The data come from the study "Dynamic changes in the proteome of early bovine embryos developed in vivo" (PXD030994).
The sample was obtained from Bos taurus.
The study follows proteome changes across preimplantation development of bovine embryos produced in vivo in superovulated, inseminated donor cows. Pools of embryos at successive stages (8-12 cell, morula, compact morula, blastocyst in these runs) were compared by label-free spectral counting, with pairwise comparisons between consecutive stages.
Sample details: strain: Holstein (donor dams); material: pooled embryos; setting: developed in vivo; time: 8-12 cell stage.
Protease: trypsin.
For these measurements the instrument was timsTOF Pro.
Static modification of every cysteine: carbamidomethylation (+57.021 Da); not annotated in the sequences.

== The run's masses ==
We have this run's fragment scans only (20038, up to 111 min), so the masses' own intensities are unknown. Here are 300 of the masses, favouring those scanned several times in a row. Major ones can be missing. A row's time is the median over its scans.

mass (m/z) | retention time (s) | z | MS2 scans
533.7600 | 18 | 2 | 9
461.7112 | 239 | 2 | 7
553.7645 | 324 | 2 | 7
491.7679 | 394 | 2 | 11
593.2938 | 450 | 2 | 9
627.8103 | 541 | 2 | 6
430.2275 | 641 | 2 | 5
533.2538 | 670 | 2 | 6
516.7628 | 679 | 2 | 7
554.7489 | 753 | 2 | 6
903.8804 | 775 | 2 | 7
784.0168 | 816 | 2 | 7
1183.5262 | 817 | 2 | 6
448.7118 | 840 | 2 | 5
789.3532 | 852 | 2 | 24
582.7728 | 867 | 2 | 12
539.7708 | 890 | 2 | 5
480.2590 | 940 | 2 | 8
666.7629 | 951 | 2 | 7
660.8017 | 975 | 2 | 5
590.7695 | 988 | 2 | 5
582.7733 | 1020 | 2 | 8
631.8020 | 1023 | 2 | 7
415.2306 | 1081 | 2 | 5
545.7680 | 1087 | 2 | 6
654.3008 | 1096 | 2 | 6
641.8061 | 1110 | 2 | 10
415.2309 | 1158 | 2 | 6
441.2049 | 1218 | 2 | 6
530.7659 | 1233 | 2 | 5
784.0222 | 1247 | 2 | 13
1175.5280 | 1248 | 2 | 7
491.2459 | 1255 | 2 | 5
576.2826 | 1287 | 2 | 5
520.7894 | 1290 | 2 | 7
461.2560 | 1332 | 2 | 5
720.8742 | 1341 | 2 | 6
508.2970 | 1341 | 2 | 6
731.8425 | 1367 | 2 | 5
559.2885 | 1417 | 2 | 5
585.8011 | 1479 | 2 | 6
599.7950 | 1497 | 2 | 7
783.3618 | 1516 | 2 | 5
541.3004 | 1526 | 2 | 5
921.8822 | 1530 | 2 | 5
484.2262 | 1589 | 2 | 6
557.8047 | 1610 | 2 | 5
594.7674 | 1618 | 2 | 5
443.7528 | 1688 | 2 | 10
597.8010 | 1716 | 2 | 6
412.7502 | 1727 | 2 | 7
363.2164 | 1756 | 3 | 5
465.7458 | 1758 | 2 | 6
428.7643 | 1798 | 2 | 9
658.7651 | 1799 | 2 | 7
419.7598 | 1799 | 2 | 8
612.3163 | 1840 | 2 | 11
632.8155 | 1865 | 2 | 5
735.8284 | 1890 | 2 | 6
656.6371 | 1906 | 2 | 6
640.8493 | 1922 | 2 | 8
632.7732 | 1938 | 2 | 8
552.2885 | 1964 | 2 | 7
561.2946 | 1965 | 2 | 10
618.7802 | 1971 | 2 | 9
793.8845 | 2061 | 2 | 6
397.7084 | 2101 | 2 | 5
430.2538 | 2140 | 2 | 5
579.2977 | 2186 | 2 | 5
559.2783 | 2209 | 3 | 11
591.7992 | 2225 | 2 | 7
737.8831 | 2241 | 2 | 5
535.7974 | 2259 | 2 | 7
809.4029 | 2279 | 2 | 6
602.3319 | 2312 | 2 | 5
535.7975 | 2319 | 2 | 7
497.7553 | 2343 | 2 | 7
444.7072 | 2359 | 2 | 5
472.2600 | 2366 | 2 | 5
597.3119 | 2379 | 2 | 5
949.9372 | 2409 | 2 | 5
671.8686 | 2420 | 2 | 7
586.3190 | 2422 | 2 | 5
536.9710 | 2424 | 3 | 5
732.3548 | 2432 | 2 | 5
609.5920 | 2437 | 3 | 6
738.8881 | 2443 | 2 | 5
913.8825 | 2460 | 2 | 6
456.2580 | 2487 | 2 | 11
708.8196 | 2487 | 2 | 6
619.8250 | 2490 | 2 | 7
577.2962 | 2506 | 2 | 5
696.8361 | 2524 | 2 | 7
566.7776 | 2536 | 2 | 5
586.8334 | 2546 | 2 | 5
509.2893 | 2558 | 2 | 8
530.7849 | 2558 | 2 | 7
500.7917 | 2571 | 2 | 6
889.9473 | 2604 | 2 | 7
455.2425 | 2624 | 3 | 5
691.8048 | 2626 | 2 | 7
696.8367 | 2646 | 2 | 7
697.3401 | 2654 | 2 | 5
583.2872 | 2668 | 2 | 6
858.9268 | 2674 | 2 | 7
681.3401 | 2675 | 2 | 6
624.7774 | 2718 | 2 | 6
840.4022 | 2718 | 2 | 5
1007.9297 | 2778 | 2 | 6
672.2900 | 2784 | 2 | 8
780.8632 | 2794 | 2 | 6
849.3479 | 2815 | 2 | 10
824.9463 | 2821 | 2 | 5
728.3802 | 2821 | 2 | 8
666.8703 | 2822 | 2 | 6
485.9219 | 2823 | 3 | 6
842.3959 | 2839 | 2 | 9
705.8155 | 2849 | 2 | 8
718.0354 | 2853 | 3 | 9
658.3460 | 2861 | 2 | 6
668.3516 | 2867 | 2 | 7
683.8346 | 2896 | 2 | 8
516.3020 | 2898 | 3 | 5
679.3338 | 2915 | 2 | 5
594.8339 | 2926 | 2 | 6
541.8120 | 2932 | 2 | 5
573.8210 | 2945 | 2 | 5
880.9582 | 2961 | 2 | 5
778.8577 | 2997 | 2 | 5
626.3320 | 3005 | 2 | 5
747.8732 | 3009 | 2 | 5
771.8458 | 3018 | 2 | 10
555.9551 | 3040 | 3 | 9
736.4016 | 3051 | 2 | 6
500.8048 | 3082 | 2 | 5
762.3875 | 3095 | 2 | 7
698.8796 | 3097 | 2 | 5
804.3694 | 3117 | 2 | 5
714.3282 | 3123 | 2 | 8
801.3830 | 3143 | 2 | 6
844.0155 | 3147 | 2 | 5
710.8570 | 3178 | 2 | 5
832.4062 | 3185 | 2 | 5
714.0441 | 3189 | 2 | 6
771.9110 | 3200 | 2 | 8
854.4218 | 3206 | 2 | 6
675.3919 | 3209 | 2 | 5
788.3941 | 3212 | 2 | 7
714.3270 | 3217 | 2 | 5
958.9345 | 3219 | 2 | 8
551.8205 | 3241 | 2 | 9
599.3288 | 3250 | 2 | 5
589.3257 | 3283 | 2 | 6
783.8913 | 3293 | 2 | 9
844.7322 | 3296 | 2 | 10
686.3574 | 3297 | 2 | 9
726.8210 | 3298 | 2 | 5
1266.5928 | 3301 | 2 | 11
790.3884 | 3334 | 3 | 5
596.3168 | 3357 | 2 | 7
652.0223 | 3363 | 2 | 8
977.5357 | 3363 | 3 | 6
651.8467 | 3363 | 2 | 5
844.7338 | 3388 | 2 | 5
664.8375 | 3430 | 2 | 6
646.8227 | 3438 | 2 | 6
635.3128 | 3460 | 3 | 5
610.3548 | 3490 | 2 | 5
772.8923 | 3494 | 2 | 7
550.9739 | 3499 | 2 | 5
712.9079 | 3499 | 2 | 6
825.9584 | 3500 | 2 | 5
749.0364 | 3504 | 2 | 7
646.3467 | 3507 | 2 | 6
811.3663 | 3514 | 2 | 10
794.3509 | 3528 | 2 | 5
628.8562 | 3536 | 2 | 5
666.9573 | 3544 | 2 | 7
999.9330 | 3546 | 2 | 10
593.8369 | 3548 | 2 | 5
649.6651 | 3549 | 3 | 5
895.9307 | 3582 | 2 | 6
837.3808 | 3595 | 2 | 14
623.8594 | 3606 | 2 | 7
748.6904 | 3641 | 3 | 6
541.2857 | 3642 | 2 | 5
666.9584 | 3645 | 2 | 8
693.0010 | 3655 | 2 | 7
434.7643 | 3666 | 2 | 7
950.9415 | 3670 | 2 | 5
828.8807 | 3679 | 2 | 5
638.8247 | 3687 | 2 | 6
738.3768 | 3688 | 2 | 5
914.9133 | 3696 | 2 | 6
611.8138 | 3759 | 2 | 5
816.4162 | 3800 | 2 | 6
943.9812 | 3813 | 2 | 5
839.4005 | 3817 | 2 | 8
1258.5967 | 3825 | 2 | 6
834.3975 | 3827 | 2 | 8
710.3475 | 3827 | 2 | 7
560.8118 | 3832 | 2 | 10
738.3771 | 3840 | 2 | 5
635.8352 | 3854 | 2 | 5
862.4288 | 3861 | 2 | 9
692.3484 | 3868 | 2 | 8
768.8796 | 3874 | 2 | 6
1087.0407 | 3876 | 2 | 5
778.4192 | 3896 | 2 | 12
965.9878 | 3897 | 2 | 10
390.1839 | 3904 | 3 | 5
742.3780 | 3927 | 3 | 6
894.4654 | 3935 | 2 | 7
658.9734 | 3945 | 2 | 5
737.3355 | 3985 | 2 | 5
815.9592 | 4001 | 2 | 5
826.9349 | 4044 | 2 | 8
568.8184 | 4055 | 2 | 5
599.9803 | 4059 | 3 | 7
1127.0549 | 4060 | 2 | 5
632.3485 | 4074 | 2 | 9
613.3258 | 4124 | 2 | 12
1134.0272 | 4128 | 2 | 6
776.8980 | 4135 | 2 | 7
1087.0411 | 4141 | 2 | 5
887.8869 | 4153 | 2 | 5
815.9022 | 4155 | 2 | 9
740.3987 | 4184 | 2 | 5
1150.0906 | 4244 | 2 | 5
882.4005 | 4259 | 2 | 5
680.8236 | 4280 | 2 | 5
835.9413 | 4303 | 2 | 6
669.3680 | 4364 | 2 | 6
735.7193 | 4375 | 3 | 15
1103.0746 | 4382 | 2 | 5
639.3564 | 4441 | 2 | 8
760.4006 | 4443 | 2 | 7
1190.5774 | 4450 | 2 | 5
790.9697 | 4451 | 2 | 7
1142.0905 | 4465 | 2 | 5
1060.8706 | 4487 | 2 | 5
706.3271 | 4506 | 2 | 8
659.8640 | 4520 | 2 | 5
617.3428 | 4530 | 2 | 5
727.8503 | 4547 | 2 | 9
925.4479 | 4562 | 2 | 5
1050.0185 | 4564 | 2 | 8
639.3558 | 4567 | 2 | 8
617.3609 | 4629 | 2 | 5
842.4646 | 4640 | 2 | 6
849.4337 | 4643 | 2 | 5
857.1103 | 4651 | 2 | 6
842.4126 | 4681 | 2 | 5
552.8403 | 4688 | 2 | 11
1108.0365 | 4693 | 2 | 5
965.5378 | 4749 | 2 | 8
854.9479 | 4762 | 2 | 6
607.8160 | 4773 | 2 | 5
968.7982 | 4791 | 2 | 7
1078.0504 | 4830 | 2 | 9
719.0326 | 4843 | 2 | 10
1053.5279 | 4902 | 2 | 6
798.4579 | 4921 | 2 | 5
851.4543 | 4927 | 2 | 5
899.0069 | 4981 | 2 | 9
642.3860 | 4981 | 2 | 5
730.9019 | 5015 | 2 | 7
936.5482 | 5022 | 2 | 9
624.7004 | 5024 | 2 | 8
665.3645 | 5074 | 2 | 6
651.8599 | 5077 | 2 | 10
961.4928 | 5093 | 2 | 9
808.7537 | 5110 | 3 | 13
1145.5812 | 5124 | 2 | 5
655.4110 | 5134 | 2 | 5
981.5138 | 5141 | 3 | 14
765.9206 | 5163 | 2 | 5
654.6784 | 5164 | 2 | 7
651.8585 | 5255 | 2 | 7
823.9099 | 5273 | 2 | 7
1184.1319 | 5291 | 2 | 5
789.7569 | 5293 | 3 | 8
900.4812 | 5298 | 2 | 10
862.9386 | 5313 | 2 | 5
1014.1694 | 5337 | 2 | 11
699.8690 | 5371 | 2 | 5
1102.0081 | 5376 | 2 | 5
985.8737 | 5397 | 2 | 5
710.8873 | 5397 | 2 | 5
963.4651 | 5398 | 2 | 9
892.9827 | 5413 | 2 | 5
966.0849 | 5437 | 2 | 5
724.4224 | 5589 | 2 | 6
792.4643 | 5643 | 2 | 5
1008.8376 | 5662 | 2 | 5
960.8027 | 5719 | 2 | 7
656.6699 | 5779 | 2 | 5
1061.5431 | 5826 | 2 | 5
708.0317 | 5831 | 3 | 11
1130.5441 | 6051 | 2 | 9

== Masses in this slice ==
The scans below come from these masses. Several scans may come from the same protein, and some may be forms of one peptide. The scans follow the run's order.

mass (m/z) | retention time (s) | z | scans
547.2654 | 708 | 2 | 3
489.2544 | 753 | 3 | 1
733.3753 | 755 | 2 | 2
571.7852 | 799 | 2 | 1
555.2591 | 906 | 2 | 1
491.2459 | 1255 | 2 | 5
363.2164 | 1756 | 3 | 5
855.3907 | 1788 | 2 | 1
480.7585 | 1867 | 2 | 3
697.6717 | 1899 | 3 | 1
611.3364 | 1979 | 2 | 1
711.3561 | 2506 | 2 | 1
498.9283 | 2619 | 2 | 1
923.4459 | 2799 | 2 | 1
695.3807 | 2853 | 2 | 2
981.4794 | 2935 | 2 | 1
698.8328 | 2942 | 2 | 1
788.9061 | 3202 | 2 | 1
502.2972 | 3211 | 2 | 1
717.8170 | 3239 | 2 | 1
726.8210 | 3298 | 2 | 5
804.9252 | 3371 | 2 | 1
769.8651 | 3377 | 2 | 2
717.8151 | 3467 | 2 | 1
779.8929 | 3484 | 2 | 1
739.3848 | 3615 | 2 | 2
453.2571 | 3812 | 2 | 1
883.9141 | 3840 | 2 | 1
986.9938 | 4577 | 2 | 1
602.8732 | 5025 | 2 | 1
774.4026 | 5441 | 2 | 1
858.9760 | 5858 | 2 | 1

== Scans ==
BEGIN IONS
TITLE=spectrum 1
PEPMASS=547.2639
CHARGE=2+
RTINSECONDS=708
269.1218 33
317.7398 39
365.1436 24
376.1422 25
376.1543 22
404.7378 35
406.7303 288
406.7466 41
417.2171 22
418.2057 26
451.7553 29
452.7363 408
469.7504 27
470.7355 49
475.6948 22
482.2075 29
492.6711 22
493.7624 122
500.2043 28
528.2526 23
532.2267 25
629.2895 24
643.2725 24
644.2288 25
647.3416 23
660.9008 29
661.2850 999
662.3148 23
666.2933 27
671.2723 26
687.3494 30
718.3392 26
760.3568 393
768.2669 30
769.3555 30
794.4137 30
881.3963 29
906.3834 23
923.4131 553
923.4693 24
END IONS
Candidates, best first:
  AVYVDENQR (99%)
Labelled peaks: 417.2171 y3, 528.2526 y4-H2O, 643.2725 y5-H2O, 661.2850 y5, 760.3568 y6, 906.3834 y7-NH3, 923.4131 y7

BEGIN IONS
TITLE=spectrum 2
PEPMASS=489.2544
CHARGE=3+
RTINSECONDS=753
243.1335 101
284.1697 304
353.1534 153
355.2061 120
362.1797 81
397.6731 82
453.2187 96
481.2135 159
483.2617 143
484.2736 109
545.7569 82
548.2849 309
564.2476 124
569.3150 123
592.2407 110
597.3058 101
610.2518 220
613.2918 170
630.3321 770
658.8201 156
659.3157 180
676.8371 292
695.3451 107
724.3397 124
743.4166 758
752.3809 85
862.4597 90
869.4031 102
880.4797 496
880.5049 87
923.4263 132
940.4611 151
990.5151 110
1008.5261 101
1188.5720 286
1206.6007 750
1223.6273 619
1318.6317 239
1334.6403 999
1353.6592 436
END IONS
Candidates, best first:
  IEQSQHLFQAHK (99%)
Labelled peaks: 243.1335 b2, 284.1697 y2, 353.1534 internal-SQH, 355.2061 y3, 362.1797 b6++, 481.2135 internal-QSQH, 483.2617 y4, 548.2849 y9++, 630.3321 y5, 676.8371 y11++, 743.4166 y6, 880.4797 y7, 1008.5261 y8, 1206.6007 y10-NH3, 1223.6273 y10, 1334.6403 y11-H2O

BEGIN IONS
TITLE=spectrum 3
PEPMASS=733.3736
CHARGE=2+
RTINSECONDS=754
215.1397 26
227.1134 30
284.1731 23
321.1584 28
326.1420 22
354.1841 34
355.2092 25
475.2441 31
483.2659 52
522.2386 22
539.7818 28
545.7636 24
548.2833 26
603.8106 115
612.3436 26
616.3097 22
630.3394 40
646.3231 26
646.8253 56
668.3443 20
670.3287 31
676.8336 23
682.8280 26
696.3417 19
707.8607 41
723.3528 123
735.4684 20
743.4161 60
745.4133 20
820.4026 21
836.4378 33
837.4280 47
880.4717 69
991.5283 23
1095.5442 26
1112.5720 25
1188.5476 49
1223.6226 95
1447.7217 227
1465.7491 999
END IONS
The same neutral mass as scan 2, at another charge and at about the same time. Recurring here: scan 2's y3, y4, y5, y6, y7, y9++, y10 and y11++.
Candidates, best first:
  IEQSQHLFQAHK (99%)
Labelled peaks: 215.1397 a2, 284.1731 y2, 355.2092 y3, 483.2659 y4, 539.7818 y9-NH3++, 548.2833 y9++, 603.8106 y10-NH3++, 630.3394 y5, 676.8336 y11++, 723.3528 b6, 743.4161 y6, 836.4378 b7, 880.4717 y7, 991.5283 y8-NH3, 1223.6226 y10, 1465.7491 precursor

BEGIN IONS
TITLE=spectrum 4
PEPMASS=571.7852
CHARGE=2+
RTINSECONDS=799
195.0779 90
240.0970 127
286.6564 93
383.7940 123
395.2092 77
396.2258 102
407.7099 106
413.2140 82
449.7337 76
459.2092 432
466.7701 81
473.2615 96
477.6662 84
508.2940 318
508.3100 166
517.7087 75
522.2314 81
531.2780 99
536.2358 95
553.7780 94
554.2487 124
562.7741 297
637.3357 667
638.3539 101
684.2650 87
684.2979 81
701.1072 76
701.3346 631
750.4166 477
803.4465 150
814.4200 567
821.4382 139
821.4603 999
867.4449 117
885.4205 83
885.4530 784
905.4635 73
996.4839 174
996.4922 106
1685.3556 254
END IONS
Candidates, best first:
  EQALELM(+15.99)HR (99%)
Labelled peaks: 240.0970 b2-H2O, 395.2092 y3-CH4SO, 407.7099 y6++, 459.2092 y3, 508.2940 y4-CH4SO, 554.2487 b5-NH3, 562.7741 precursor-H2O++, 637.3357 y5-CH4SO, 684.2979 y5-NH3, 701.3346 y5, 750.4166 y6-CH4SO, 814.4200 y6, 821.4603 y7-CH4SO, 867.4449 y7-H2O, 885.4530 y7, 996.4922 y8-NH3

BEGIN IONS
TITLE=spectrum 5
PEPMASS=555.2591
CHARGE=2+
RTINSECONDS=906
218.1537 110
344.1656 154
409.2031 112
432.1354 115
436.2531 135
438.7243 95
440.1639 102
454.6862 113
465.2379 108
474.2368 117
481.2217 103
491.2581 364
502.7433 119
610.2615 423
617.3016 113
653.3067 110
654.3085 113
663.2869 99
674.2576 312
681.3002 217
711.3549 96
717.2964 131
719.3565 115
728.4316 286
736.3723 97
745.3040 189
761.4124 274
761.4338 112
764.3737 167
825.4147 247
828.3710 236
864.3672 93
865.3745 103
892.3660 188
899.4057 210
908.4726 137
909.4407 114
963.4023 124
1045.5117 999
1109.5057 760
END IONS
Candidates, best first:
  HM(+15.99)M(+15.99)LEAFAK (99%)
Labelled peaks: 432.1354 b3, 436.2531 y4, 481.2217 b4-CH4SO, 610.2615 b5-CH4SO, 674.2576 b5, 681.3002 b6-CH4SO, 745.3040 b6, 761.4124 y7-CH4SO, 825.4147 y7, 828.3710 b7-CH4SO, 864.3672 a7, 865.3745 a7 isotope, 892.3660 b7, 899.4057 b8-CH4SO, 963.4023 b8, 1109.5057 precursor

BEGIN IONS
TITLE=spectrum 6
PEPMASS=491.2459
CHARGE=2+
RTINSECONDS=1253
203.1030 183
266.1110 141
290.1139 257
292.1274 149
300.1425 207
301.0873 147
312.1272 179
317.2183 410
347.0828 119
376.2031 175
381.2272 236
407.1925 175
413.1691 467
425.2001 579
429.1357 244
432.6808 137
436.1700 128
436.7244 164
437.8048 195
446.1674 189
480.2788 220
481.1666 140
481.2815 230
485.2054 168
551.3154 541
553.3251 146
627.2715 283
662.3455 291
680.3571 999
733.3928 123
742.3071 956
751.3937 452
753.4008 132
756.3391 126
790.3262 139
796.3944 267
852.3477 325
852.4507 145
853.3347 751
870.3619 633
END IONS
Candidates, best first:
  ETAEAYLGK (99%)
Labelled peaks: 203.1030 a2, 317.2183 y3, 376.2031 y7++, 413.1691 b4-H2O, 480.2788 y4, 551.3154 y5, 662.3455 y6-H2O, 680.3571 y6, 751.3937 y7

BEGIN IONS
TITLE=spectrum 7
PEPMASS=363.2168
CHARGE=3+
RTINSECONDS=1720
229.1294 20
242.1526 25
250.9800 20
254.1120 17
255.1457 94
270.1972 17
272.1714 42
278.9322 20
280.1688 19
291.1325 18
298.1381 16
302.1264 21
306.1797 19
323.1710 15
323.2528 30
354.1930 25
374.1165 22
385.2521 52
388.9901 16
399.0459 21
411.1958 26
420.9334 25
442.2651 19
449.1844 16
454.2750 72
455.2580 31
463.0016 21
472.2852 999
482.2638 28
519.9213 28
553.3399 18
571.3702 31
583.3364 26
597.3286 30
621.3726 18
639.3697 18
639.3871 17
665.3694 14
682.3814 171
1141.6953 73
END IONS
Candidates, best first: none found

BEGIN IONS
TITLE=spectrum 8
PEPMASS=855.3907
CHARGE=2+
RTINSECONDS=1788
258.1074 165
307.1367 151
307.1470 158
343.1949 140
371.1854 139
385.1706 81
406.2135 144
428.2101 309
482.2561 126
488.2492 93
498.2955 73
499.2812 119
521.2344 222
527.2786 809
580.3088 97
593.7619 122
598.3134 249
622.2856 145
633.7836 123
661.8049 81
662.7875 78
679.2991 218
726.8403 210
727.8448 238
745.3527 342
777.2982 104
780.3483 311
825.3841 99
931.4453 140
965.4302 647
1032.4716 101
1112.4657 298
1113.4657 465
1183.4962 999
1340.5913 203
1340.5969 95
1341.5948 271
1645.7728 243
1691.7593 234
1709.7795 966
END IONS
Candidates, best first:
  AADIGVAM(+15.99)GQTGTDVCK (99%)
Labelled peaks: 258.1074 b3, 307.1470 y2, 343.1949 a4, 371.1854 b4, 406.2135 y3, 428.2101 b5, 499.2812 a6, 521.2344 y4, 527.2786 b6, 580.3088 b7-H2O, 598.3134 b7, 622.2856 y5, 679.2991 y6, 726.8403 y14++, 745.3527 b8, 780.3483 y7, 965.4302 y9, 1112.4657 y10, 1183.4962 y11, 1709.7795 precursor

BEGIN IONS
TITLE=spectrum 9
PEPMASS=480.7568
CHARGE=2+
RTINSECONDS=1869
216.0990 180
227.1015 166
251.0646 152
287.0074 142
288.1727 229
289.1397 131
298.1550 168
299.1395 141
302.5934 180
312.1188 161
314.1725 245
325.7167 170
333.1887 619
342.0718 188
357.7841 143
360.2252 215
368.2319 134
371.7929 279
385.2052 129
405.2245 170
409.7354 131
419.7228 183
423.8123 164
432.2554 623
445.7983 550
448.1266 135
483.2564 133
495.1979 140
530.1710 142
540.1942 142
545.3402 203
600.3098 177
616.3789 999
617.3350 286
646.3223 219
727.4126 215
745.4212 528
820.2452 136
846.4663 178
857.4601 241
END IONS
Candidates, best first:
  NTEAIVWK (99%)
Labelled peaks: 216.0990 b2, 333.1887 y2, 432.2554 y3, 545.3402 y4, 616.3789 y5, 727.4126 y6-H2O, 745.4212 y6, 846.4663 y7

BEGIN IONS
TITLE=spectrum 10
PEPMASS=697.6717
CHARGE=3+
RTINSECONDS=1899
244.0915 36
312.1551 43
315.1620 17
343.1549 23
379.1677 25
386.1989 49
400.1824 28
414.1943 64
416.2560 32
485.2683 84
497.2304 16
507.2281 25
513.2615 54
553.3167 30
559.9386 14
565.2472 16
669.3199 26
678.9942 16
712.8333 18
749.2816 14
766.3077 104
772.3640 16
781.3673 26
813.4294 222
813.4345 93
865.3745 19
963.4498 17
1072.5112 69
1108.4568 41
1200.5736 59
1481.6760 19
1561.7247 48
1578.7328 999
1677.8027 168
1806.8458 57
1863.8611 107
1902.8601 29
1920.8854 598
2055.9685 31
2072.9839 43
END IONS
Candidates, best first:
  GLGGEVPGSHQGSDPYHQLR (99%)
Labelled peaks: 244.0915 internal-GGE, 379.1677 internal-PGSH, 386.1989 a5, 414.1943 b5, 416.2560 y3, 485.2683 a6, 507.2281 internal-PGSHQ, 513.2615 b6, 553.3167 y4, 669.3199 y11++, 712.8333 y12++, 813.4345 y6, 1072.5112 y9, 1200.5736 y10, 1481.6760 y13, 1561.7247 y14-NH3, 1578.7328 y14, 1677.8027 y15, 1806.8458 y16, 1863.8611 y17, 1902.8601 y18-H2O, 1920.8854 y18

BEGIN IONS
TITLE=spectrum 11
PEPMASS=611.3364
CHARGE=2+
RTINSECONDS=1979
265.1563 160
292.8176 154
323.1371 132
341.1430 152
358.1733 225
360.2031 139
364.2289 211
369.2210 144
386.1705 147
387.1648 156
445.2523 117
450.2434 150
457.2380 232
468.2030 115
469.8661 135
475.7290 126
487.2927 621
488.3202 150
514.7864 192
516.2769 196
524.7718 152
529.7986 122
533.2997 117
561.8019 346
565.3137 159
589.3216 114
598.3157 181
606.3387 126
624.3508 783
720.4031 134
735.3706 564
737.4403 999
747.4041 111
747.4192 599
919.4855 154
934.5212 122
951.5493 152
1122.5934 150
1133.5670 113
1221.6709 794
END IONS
Candidates, best first:
  VGDNVLHLAQR (99%)
Labelled peaks: 364.2289 internal-LHL, 369.2210 y6++, 386.1705 b4, 450.2434 internal-HLAQ, 468.2030 b5-NH3, 487.2927 y4, 524.7718 y9-NH3++, 533.2997 y9++, 561.8019 y10++, 598.3157 b6, 624.3508 y5, 720.4031 y6-NH3, 735.3706 b7, 737.4403 y6, 919.4855 b9, 1122.5934 y10

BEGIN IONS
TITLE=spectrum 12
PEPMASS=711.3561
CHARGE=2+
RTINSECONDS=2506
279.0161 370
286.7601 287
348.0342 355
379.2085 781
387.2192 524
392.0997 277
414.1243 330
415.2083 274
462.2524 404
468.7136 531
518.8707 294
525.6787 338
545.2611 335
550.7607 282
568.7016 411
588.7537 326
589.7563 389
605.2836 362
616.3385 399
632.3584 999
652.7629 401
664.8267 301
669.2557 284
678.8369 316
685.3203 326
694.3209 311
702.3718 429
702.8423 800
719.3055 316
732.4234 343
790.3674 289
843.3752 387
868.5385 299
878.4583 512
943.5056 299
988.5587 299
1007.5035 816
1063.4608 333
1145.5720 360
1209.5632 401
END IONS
Candidates, best first:
  VLDSEM(+15.99)VAVVTDK (90%)
Labelled peaks: 462.2524 y4, 605.2836 y11++, 632.3584 y6, 702.8423 precursor-NH3++, 790.3674 b7, 878.4583 y8, 943.5056 y9-CH4SO, 1007.5035 y9, 1209.5632 y11

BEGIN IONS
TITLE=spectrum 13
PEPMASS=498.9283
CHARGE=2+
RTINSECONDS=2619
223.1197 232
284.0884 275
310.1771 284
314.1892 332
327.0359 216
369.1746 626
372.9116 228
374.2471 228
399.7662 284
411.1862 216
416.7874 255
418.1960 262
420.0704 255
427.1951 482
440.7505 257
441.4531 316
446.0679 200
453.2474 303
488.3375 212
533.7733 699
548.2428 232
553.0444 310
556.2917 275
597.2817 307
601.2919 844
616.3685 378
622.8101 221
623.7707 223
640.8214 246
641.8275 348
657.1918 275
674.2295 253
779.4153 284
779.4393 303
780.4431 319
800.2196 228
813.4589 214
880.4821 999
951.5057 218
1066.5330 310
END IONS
Candidates, best first: unassigned

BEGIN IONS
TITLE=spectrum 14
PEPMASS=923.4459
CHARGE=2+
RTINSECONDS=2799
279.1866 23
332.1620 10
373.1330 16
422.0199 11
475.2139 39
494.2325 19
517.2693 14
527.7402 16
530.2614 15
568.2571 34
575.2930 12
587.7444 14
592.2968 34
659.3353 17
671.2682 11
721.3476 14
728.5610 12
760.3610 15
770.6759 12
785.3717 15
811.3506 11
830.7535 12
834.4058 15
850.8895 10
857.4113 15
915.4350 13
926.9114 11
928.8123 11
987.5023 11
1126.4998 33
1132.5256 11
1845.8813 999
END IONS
Candidates, best first:
  YLESVKPFANEEEYK (90%)
Labelled peaks: 475.2139 b4-H2O, 568.2571 y4, 575.2930 b10++, 592.2968 b5, 760.3610 b13-NH3++, 785.3717 y13++, 811.3506 y6, 1126.4998 y9, 1845.8813 precursor

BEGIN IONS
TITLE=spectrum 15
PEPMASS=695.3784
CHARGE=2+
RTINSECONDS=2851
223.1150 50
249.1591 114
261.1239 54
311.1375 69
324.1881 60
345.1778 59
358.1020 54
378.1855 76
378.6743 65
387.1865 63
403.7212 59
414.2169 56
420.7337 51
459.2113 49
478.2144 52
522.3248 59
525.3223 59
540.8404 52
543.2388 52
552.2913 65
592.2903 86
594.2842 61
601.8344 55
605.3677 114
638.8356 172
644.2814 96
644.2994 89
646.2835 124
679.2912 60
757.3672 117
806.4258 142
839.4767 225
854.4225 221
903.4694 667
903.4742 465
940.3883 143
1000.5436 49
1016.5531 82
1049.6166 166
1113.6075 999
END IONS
Candidates, best first:
  IYPLPHM(+15.99)YVIK (99%)
Labelled peaks: 249.1591 a2, 403.7212 y6++, 522.3248 y4, 592.2903 internal-PLPHM(+15.99), 638.8356 y10++, 644.2814 internal-PHM(+15.99)YV, 757.3672 internal-PHM(+15.99)YVI, 806.4258 y6, 839.4767 y7-CH4SO, 903.4742 y7, 1016.5531 y8, 1049.6166 y9-CH4SO, 1113.6075 y9

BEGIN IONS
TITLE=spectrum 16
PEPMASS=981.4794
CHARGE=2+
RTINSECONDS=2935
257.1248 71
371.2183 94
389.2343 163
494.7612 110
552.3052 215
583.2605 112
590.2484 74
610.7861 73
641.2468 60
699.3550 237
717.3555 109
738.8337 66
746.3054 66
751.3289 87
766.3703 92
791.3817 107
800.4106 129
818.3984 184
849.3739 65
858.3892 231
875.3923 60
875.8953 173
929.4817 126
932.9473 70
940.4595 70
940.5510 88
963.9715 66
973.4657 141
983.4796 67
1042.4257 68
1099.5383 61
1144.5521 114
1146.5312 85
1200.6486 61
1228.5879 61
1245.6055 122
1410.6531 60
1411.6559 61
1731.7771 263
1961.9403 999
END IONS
Candidates, best first:
  VLQQTM(+15.99)TSEQTFYLEK (90%)
Labelled peaks: 389.2343 y3, 552.3052 y4, 699.3550 b6-H2O, 717.3555 b6, 738.8337 y12-NH3++, 800.4106 y6, 818.3984 b7, 875.3923 y14++, 1144.5521 y9, 1228.5879 y10-NH3, 1245.6055 y10, 1410.6531 b12, 1411.6559 b12 isotope, 1731.7771 y14-H2O, 1961.9403 precursor

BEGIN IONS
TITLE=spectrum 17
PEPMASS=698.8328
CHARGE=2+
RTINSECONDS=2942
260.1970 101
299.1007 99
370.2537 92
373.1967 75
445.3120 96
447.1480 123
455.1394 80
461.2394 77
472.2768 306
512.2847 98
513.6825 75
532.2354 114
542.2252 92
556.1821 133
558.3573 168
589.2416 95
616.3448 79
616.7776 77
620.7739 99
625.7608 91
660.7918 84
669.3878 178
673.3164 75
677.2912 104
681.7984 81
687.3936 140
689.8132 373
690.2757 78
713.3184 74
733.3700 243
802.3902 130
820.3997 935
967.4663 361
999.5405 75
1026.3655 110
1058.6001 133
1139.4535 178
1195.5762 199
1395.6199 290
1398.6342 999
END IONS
Candidates, best first:
  NSDLFSSSSPLDK (90%)
Labelled peaks: 472.2768 y4, 733.3700 y7, 802.3902 y8-H2O, 820.3997 y8, 967.4663 y9, 1195.5762 y11

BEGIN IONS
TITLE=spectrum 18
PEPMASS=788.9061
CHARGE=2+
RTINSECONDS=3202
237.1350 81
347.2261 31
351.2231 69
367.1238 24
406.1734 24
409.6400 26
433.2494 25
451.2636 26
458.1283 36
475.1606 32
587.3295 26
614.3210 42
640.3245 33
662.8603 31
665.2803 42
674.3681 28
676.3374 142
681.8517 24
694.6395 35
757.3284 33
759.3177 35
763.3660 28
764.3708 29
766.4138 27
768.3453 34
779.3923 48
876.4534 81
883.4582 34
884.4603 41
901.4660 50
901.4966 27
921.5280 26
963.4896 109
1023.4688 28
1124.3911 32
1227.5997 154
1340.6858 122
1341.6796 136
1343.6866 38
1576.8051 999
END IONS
Candidates, best first:
  HVITYSLSPFEQR (99%)
Labelled peaks: 237.1350 b2, 433.2494 b4-H2O, 451.2636 b4, 614.3210 b5, 676.3374 y5, 763.3660 y6, 876.4534 y7, 883.4582 b8-H2O, 901.4660 b8, 963.4896 y8, 1227.5997 y10, 1340.6858 y11, 1341.6796 y11 isotope, 1576.8051 precursor

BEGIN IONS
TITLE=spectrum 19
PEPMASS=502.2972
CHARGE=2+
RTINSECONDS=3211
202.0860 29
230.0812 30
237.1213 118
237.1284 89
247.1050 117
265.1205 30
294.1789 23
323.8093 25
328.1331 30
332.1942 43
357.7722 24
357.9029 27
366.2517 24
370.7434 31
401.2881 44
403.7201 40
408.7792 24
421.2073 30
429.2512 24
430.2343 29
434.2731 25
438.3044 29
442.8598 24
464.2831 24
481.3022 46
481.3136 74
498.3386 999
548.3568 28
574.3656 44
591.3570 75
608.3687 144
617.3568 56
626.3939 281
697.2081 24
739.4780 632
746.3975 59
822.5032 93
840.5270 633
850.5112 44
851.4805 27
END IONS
Candidates, best first:
  YTLQPLLR (99%)
Labelled peaks: 237.1213 a2, 247.1050 b2-H2O, 265.1205 b2, 401.2881 y3, 481.3136 y4-NH3, 498.3386 y4, 626.3939 y5, 739.4780 y6, 822.5032 y7-H2O, 840.5270 y7

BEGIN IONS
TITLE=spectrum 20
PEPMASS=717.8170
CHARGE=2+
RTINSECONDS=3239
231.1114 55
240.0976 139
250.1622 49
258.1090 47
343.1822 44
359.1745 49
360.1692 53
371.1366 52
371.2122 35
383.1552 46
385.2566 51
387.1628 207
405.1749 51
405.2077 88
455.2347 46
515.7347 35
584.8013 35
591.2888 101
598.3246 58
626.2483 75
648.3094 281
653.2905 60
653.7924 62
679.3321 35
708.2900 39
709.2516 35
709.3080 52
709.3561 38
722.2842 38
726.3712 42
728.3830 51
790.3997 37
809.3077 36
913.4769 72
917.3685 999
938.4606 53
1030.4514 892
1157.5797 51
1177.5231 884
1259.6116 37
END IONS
Candidates, best first:
  EQFLD(-18.01)GDGWTER (45%)
  EQFLDGD(-18.01)GWTER (45%)
The fragments leave the site open.
Labelled peaks (top candidate): 240.0976 b2-H2O, 258.1090 b2, 383.1552 internal-LD(-18.01)GD, 387.1628 b3-H2O, 405.1749 b3, 405.2077 y3, 515.7347 y9++, 591.2888 y4, 648.3094 y5, 653.2905 y11++, 653.7924 y11++ isotope, 709.3080 precursor-NH3++, 917.3685 y8, 1030.4514 y9, 1177.5231 y10

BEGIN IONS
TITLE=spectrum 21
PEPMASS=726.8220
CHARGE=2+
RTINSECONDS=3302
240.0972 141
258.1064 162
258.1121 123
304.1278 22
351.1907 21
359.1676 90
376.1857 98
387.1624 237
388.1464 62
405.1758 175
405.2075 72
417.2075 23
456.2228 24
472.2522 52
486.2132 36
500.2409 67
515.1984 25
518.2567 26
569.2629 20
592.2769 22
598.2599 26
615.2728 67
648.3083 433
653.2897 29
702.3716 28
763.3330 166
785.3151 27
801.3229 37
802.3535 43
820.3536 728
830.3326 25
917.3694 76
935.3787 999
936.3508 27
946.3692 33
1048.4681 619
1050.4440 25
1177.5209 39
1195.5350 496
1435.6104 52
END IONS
Candidates, best first:
  EQFLDGDGWTER (99%)
Labelled peaks: 240.0972 b2-H2O, 258.1064 b2, 376.1857 internal-FLD, 387.1624 b3-H2O, 388.1464 b3-NH3, 405.1758 b3, 405.2075 y3, 500.2409 b4-H2O, 518.2567 b4, 615.2728 b5-H2O, 648.3083 y5, 653.2897 y11-H2O++, 763.3330 y6, 802.3535 y7-H2O, 820.3536 y7, 917.3694 y8-H2O, 935.3787 y8, 1048.4681 y9, 1177.5209 y10-H2O, 1195.5350 y10

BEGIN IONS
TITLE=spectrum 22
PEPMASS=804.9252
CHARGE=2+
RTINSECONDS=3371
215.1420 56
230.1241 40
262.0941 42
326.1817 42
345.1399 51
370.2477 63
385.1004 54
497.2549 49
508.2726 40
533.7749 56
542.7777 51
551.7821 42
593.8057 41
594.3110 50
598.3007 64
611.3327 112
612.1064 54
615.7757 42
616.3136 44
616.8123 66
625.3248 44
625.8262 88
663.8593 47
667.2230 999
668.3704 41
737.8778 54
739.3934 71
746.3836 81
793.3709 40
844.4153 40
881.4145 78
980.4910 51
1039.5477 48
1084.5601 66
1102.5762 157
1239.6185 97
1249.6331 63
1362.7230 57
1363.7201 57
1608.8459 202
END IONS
Candidates, best first:
  IQKPVSSTSSSFLEV (90%)
Labelled peaks: 370.2477 b3, 508.2726 b10++, 542.7777 b11-H2O++, 551.7821 b11++, 594.3110 y5, 616.3136 b12-H2O++, 616.8123 b12-NH3++, 625.3248 b12++, 737.8778 b14-NH3++, 739.3934 y14-H2O++, 746.3836 b14++, 1084.5601 b11-H2O, 1102.5762 b11, 1239.6185 y12, 1249.6331 b12, 1362.7230 b13, 1363.7201 b13 isotope, 1608.8459 precursor

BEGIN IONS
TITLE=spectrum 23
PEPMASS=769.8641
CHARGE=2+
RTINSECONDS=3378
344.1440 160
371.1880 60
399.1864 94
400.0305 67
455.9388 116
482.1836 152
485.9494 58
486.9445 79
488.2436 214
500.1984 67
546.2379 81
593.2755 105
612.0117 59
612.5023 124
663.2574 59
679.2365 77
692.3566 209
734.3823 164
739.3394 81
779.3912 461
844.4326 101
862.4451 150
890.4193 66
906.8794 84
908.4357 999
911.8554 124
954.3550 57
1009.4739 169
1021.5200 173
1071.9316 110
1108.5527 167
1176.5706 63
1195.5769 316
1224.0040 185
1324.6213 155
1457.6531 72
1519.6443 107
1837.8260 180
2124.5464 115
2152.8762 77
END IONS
Candidates, best first:
  DVESSIESDM(+15.99)ALVK (99%)
Labelled peaks: 344.1440 b3, 500.1984 b5-H2O, 692.3566 y6, 779.3912 y7, 844.4326 y8-CH4SO, 890.4193 y8-H2O, 908.4357 y8, 1021.5200 y9, 1108.5527 y10, 1195.5769 y11, 1324.6213 y12

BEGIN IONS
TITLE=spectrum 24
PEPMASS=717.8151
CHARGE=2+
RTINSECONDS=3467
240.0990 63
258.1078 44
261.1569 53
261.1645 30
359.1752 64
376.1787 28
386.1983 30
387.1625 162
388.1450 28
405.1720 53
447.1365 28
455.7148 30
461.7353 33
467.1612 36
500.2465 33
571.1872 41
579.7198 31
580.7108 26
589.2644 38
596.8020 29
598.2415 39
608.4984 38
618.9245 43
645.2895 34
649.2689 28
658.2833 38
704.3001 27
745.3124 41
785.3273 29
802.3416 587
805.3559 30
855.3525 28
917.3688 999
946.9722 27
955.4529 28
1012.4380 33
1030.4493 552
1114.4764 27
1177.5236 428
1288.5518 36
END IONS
Candidates, best first:
  EQFLDGD(-18.01)GWTER (15%)
  EQFLDGDGWT(-18.01)ER (15%)
  EQFLDGDGWTE(-18.01)R (5%)
The fragments leave the site open.
Labelled peaks (top candidate): 240.0990 b2-H2O, 258.1078 b2, 261.1569 internal-FL, 387.1625 b3-H2O, 388.1450 b3-NH3, 405.1720 b3, 500.2465 b4-H2O, 589.2644 y10++, 745.3124 y6, 785.3273 y7-NH3, 802.3416 y7, 917.3688 y8, 1012.4380 y9-H2O, 1030.4493 y9, 1177.5236 y10, 1288.5518 y11-NH3

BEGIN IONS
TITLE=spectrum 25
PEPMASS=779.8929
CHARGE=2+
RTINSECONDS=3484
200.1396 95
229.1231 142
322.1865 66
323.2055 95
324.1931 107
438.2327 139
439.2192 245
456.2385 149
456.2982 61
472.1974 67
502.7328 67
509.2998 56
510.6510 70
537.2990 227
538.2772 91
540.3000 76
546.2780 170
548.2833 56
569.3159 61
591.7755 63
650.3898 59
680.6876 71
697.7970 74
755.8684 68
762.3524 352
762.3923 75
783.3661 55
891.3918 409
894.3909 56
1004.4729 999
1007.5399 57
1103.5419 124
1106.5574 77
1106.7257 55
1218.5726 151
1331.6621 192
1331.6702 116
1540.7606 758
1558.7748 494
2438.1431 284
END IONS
Candidates, best first:
  QVIDVLETDSHFR (99%)
Labelled peaks: 200.1396 a2, 322.1865 y2, 323.2055 b3-H2O, 324.1931 b3-NH3, 438.2327 b4-H2O, 439.2192 b4-NH3, 456.2385 b4, 537.2990 b5-H2O, 546.2780 y4, 650.3898 b6-H2O, 762.3524 y6, 891.3918 y7, 1004.4729 y8, 1103.5419 y9, 1218.5726 y10, 1331.6621 y11, 1558.7748 precursor

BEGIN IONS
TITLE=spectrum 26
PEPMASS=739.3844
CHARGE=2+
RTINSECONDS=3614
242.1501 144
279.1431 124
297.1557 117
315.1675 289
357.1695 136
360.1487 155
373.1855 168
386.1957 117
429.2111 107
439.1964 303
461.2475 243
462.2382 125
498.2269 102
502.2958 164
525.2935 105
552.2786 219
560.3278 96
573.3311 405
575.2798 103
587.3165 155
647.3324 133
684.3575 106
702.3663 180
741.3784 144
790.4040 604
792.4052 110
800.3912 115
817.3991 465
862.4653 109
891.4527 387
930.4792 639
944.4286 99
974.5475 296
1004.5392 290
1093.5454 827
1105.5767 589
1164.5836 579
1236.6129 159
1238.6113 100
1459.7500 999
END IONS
Candidates, best first:
  QLMTLTSELSQAR (99%)
Labelled peaks: 242.1501 b2, 373.1855 b3, 461.2475 y4, 587.3165 b5, 790.4040 y7, 891.4527 y8, 1004.5392 y9, 1105.5767 y10, 1236.6129 y11

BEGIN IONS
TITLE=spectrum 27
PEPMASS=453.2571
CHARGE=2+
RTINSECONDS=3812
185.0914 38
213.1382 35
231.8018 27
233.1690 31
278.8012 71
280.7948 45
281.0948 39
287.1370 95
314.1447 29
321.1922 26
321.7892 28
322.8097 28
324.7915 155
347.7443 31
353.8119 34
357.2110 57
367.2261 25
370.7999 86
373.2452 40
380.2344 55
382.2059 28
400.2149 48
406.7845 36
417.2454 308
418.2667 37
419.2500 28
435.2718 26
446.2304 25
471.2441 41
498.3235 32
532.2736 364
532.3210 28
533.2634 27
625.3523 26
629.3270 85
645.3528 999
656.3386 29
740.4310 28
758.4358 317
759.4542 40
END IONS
Candidates, best first:
  FLLDLER (99%)
Labelled peaks: 233.1690 a2, 287.1370 y2-NH3, 400.2149 y3-NH3, 417.2454 y3, 471.2441 internal-LDLE, 532.2736 y4, 645.3528 y5, 740.4310 y6-H2O, 758.4358 y6

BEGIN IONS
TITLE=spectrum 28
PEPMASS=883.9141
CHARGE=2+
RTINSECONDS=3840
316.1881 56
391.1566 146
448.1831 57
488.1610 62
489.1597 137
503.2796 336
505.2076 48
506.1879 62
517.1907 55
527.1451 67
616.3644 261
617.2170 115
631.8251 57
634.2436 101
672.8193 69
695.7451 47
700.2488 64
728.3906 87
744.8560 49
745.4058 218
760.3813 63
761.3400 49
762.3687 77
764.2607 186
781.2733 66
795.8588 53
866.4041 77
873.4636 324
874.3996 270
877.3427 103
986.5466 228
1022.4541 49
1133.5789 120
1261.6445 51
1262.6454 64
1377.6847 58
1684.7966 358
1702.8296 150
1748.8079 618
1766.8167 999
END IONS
Candidates, best first:
  QDFDQM(+15.99)LQEIQEVK (99%)
Labelled peaks: 391.1566 b3, 489.1597 b4-NH3, 503.2796 y4, 506.1879 b4, 616.3644 y5, 617.2170 b5-NH3, 634.2436 b5, 745.4058 y6, 762.3687 y12++, 764.2607 b6-NH3, 781.2733 b6, 873.4636 y7, 877.3427 b7-NH3, 986.5466 y8, 1133.5789 y9, 1261.6445 y10, 1262.6454 y10 isotope, 1766.8167 precursor

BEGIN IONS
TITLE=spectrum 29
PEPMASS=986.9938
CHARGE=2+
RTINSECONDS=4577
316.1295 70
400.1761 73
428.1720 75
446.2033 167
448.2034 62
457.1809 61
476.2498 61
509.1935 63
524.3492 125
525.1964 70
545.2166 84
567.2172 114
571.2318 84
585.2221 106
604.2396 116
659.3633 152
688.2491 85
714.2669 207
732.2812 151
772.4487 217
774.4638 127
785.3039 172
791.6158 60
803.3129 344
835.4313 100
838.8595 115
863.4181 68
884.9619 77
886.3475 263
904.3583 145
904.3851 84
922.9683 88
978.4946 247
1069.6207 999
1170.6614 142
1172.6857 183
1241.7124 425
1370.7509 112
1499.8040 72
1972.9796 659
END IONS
Candidates, best first:
  EGTWEEATPTVLLAEAQK (90%)
Labelled peaks: 316.1295 internal-WE, 585.2221 b5-H2O, 659.3633 y6, 714.2669 b6-H2O, 732.2812 b6, 772.4487 y7, 785.3039 b7-H2O, 803.3129 b7, 884.9619 y16-H2O++, 886.3475 b8-H2O, 904.3583 b8, 978.4946 precursor-NH3++, 1069.6207 y10, 1170.6614 y11, 1241.7124 y12, 1370.7509 y13, 1499.8040 y14, 1972.9796 precursor

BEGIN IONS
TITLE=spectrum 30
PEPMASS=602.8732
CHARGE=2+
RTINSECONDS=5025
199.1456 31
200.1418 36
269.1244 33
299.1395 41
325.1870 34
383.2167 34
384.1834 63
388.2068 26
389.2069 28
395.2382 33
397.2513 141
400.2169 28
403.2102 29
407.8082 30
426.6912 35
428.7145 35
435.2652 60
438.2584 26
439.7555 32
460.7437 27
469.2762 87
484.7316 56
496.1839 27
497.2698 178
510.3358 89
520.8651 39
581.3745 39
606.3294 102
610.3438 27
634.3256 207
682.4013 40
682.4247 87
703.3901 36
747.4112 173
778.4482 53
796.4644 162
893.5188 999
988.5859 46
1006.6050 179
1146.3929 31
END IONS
Candidates, best first:
  VVINFKKTQK (60%)
Labelled peaks: 199.1456 b2, 438.2584 y7-H2O++, 893.5188 y7, 988.5859 y8-H2O, 1006.6050 y8

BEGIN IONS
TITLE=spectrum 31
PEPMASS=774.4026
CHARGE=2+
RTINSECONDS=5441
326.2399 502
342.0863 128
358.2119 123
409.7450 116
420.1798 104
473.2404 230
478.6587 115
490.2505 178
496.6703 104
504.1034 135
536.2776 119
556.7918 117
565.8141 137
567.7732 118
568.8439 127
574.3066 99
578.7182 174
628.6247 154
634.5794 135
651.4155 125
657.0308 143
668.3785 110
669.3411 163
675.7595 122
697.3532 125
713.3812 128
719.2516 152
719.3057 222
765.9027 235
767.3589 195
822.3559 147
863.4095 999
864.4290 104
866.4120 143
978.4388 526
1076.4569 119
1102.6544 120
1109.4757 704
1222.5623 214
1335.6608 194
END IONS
Candidates, best first:
  LVILMDPFEDDLK (99%)
Labelled peaks: 326.2399 b3, 358.2119 internal-ILM, 473.2404 internal-ILMD, 490.2505 y4, 765.9027 precursor-NH3++, 863.4095 y7, 978.4388 y8, 1109.4757 y9, 1222.5623 y10, 1335.6608 y11

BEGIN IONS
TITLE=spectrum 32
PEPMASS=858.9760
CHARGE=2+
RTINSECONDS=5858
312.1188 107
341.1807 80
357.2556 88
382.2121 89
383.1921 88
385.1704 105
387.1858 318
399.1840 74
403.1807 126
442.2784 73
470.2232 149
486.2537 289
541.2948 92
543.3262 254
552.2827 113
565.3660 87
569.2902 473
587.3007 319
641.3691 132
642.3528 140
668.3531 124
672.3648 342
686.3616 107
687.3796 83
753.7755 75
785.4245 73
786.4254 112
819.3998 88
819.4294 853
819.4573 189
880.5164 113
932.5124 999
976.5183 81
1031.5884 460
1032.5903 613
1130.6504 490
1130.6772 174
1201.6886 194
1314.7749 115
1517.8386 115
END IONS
Candidates, best first:
  TVSDLAVVLFETAT(-18.01)LR (75%)
  TVSDLAVVLFET(-18.01)ATLR (10%)
The fragments leave the site open.
Labelled peaks (top candidate): 385.1704 b4-H2O, 387.1858 internal-SDLA, 403.1807 b4, 442.2784 y4, 543.3262 y5, 569.2902 b6-H2O, 587.3007 b6, 668.3531 b7-H2O, 672.3648 y6, 686.3616 b7, 819.4294 y7, 880.5164 b9-H2O, 932.5124 y8, 1031.5884 y9, 1130.6504 y10, 1201.6886 y11, 1314.7749 y12

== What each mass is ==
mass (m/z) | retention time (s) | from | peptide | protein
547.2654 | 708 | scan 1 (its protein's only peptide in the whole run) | AVYVDENQR | TCL1A (rests on one peptide)
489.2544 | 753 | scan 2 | IEQSQHLFQAHK | ARFIP1
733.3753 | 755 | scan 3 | IEQSQHLFQAHK | ARFIP1
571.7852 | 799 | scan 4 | EQALELM(+15.99)HR | BTD
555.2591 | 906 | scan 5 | HM(+15.99)M(+15.99)LEAFAK | CROT
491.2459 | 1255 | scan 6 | ETAEAYLGK | HSPA5
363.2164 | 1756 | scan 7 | unassigned | -
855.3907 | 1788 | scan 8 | AADIGVAM(+15.99)GQTGTDVCK | ATP2C1
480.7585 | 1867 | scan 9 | NTEAIVWK | CROT
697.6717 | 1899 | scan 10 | GLGGEVPGSHQGSDPYHQLR | TMEM205
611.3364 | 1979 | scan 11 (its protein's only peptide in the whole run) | VGDNVLHLAQR | FDX2 (rests on one peptide)
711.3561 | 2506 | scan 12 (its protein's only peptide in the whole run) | VLDSEM(+15.99)VAVVTDK | SEMA3C (rests on one peptide)
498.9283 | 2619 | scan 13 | unassigned | -
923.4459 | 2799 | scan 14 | YLESVKPFANEEEYK | CROT
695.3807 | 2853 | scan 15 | IYPLPHM(+15.99)YVIK | SDHB
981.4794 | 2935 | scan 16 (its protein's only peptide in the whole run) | VLQQTM(+15.99)TSEQTFYLEK | MGME1 (rests on one peptide)
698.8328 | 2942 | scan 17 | NSDLFSSSSPLDK | WASHC2A
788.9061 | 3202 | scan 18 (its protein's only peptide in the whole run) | HVITYSLSPFEQR | UQCRQ (rests on one peptide)
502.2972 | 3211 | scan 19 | YTLQPLLR | ADAMTS5
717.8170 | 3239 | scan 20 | EQFLD(-18.01)GDGWTER (site uncertain) | CALR
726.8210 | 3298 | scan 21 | EQFLDGDGWTER | CALR
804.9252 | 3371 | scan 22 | IQKPVSSTSSSFLEV | ATP2C1
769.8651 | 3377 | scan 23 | DVESSIESDM(+15.99)ALVK | MAP4
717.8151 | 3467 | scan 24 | EQFLDGD(-18.01)GWTER (only a guess) | CALR, if the peptide is right
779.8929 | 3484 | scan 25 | QVIDVLETDSHFR | NUCB2
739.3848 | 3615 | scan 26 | QLMTLTSELSQAR | EZR
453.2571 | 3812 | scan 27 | FLLDLER | ADAMTS5
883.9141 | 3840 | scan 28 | QDFDQM(+15.99)LQEIQEVK | SLC30A9
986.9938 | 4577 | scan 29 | EGTWEEATPTVLLAEAQK | GHDC
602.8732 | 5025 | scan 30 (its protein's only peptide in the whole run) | VVINFKKTQK (uncertain) | COBLL1, if the peptide is right (rests on one peptide)
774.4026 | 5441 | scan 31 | LVILMDPFEDDLK | ACSL5
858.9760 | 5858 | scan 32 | TVSDLAVVLFETAT(-18.01)LR (site uncertain) | HSP90B1

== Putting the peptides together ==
- Scans 5, 9 and 14: 3 peptides of Peroxisomal carnitine O-octanoyltransferase (CROT, O19094). These scans cover residues 35-57 and 481-489 of its 612 residues.
- Scans 8 and 22: 2 peptides of Calcium-transporting ATPase type 2C member 1 (ATP2C1, P57709). These scans cover residues 688-704 and 939-953 of its 953 residues.
- Scans 19 and 27: 2 peptides of A disintegrin and metalloproteinase with thrombospondin motifs 5 (ADAMTS5, F1MRZ2). These scans cover residues 100-106 and 165-172 of its 934 residues.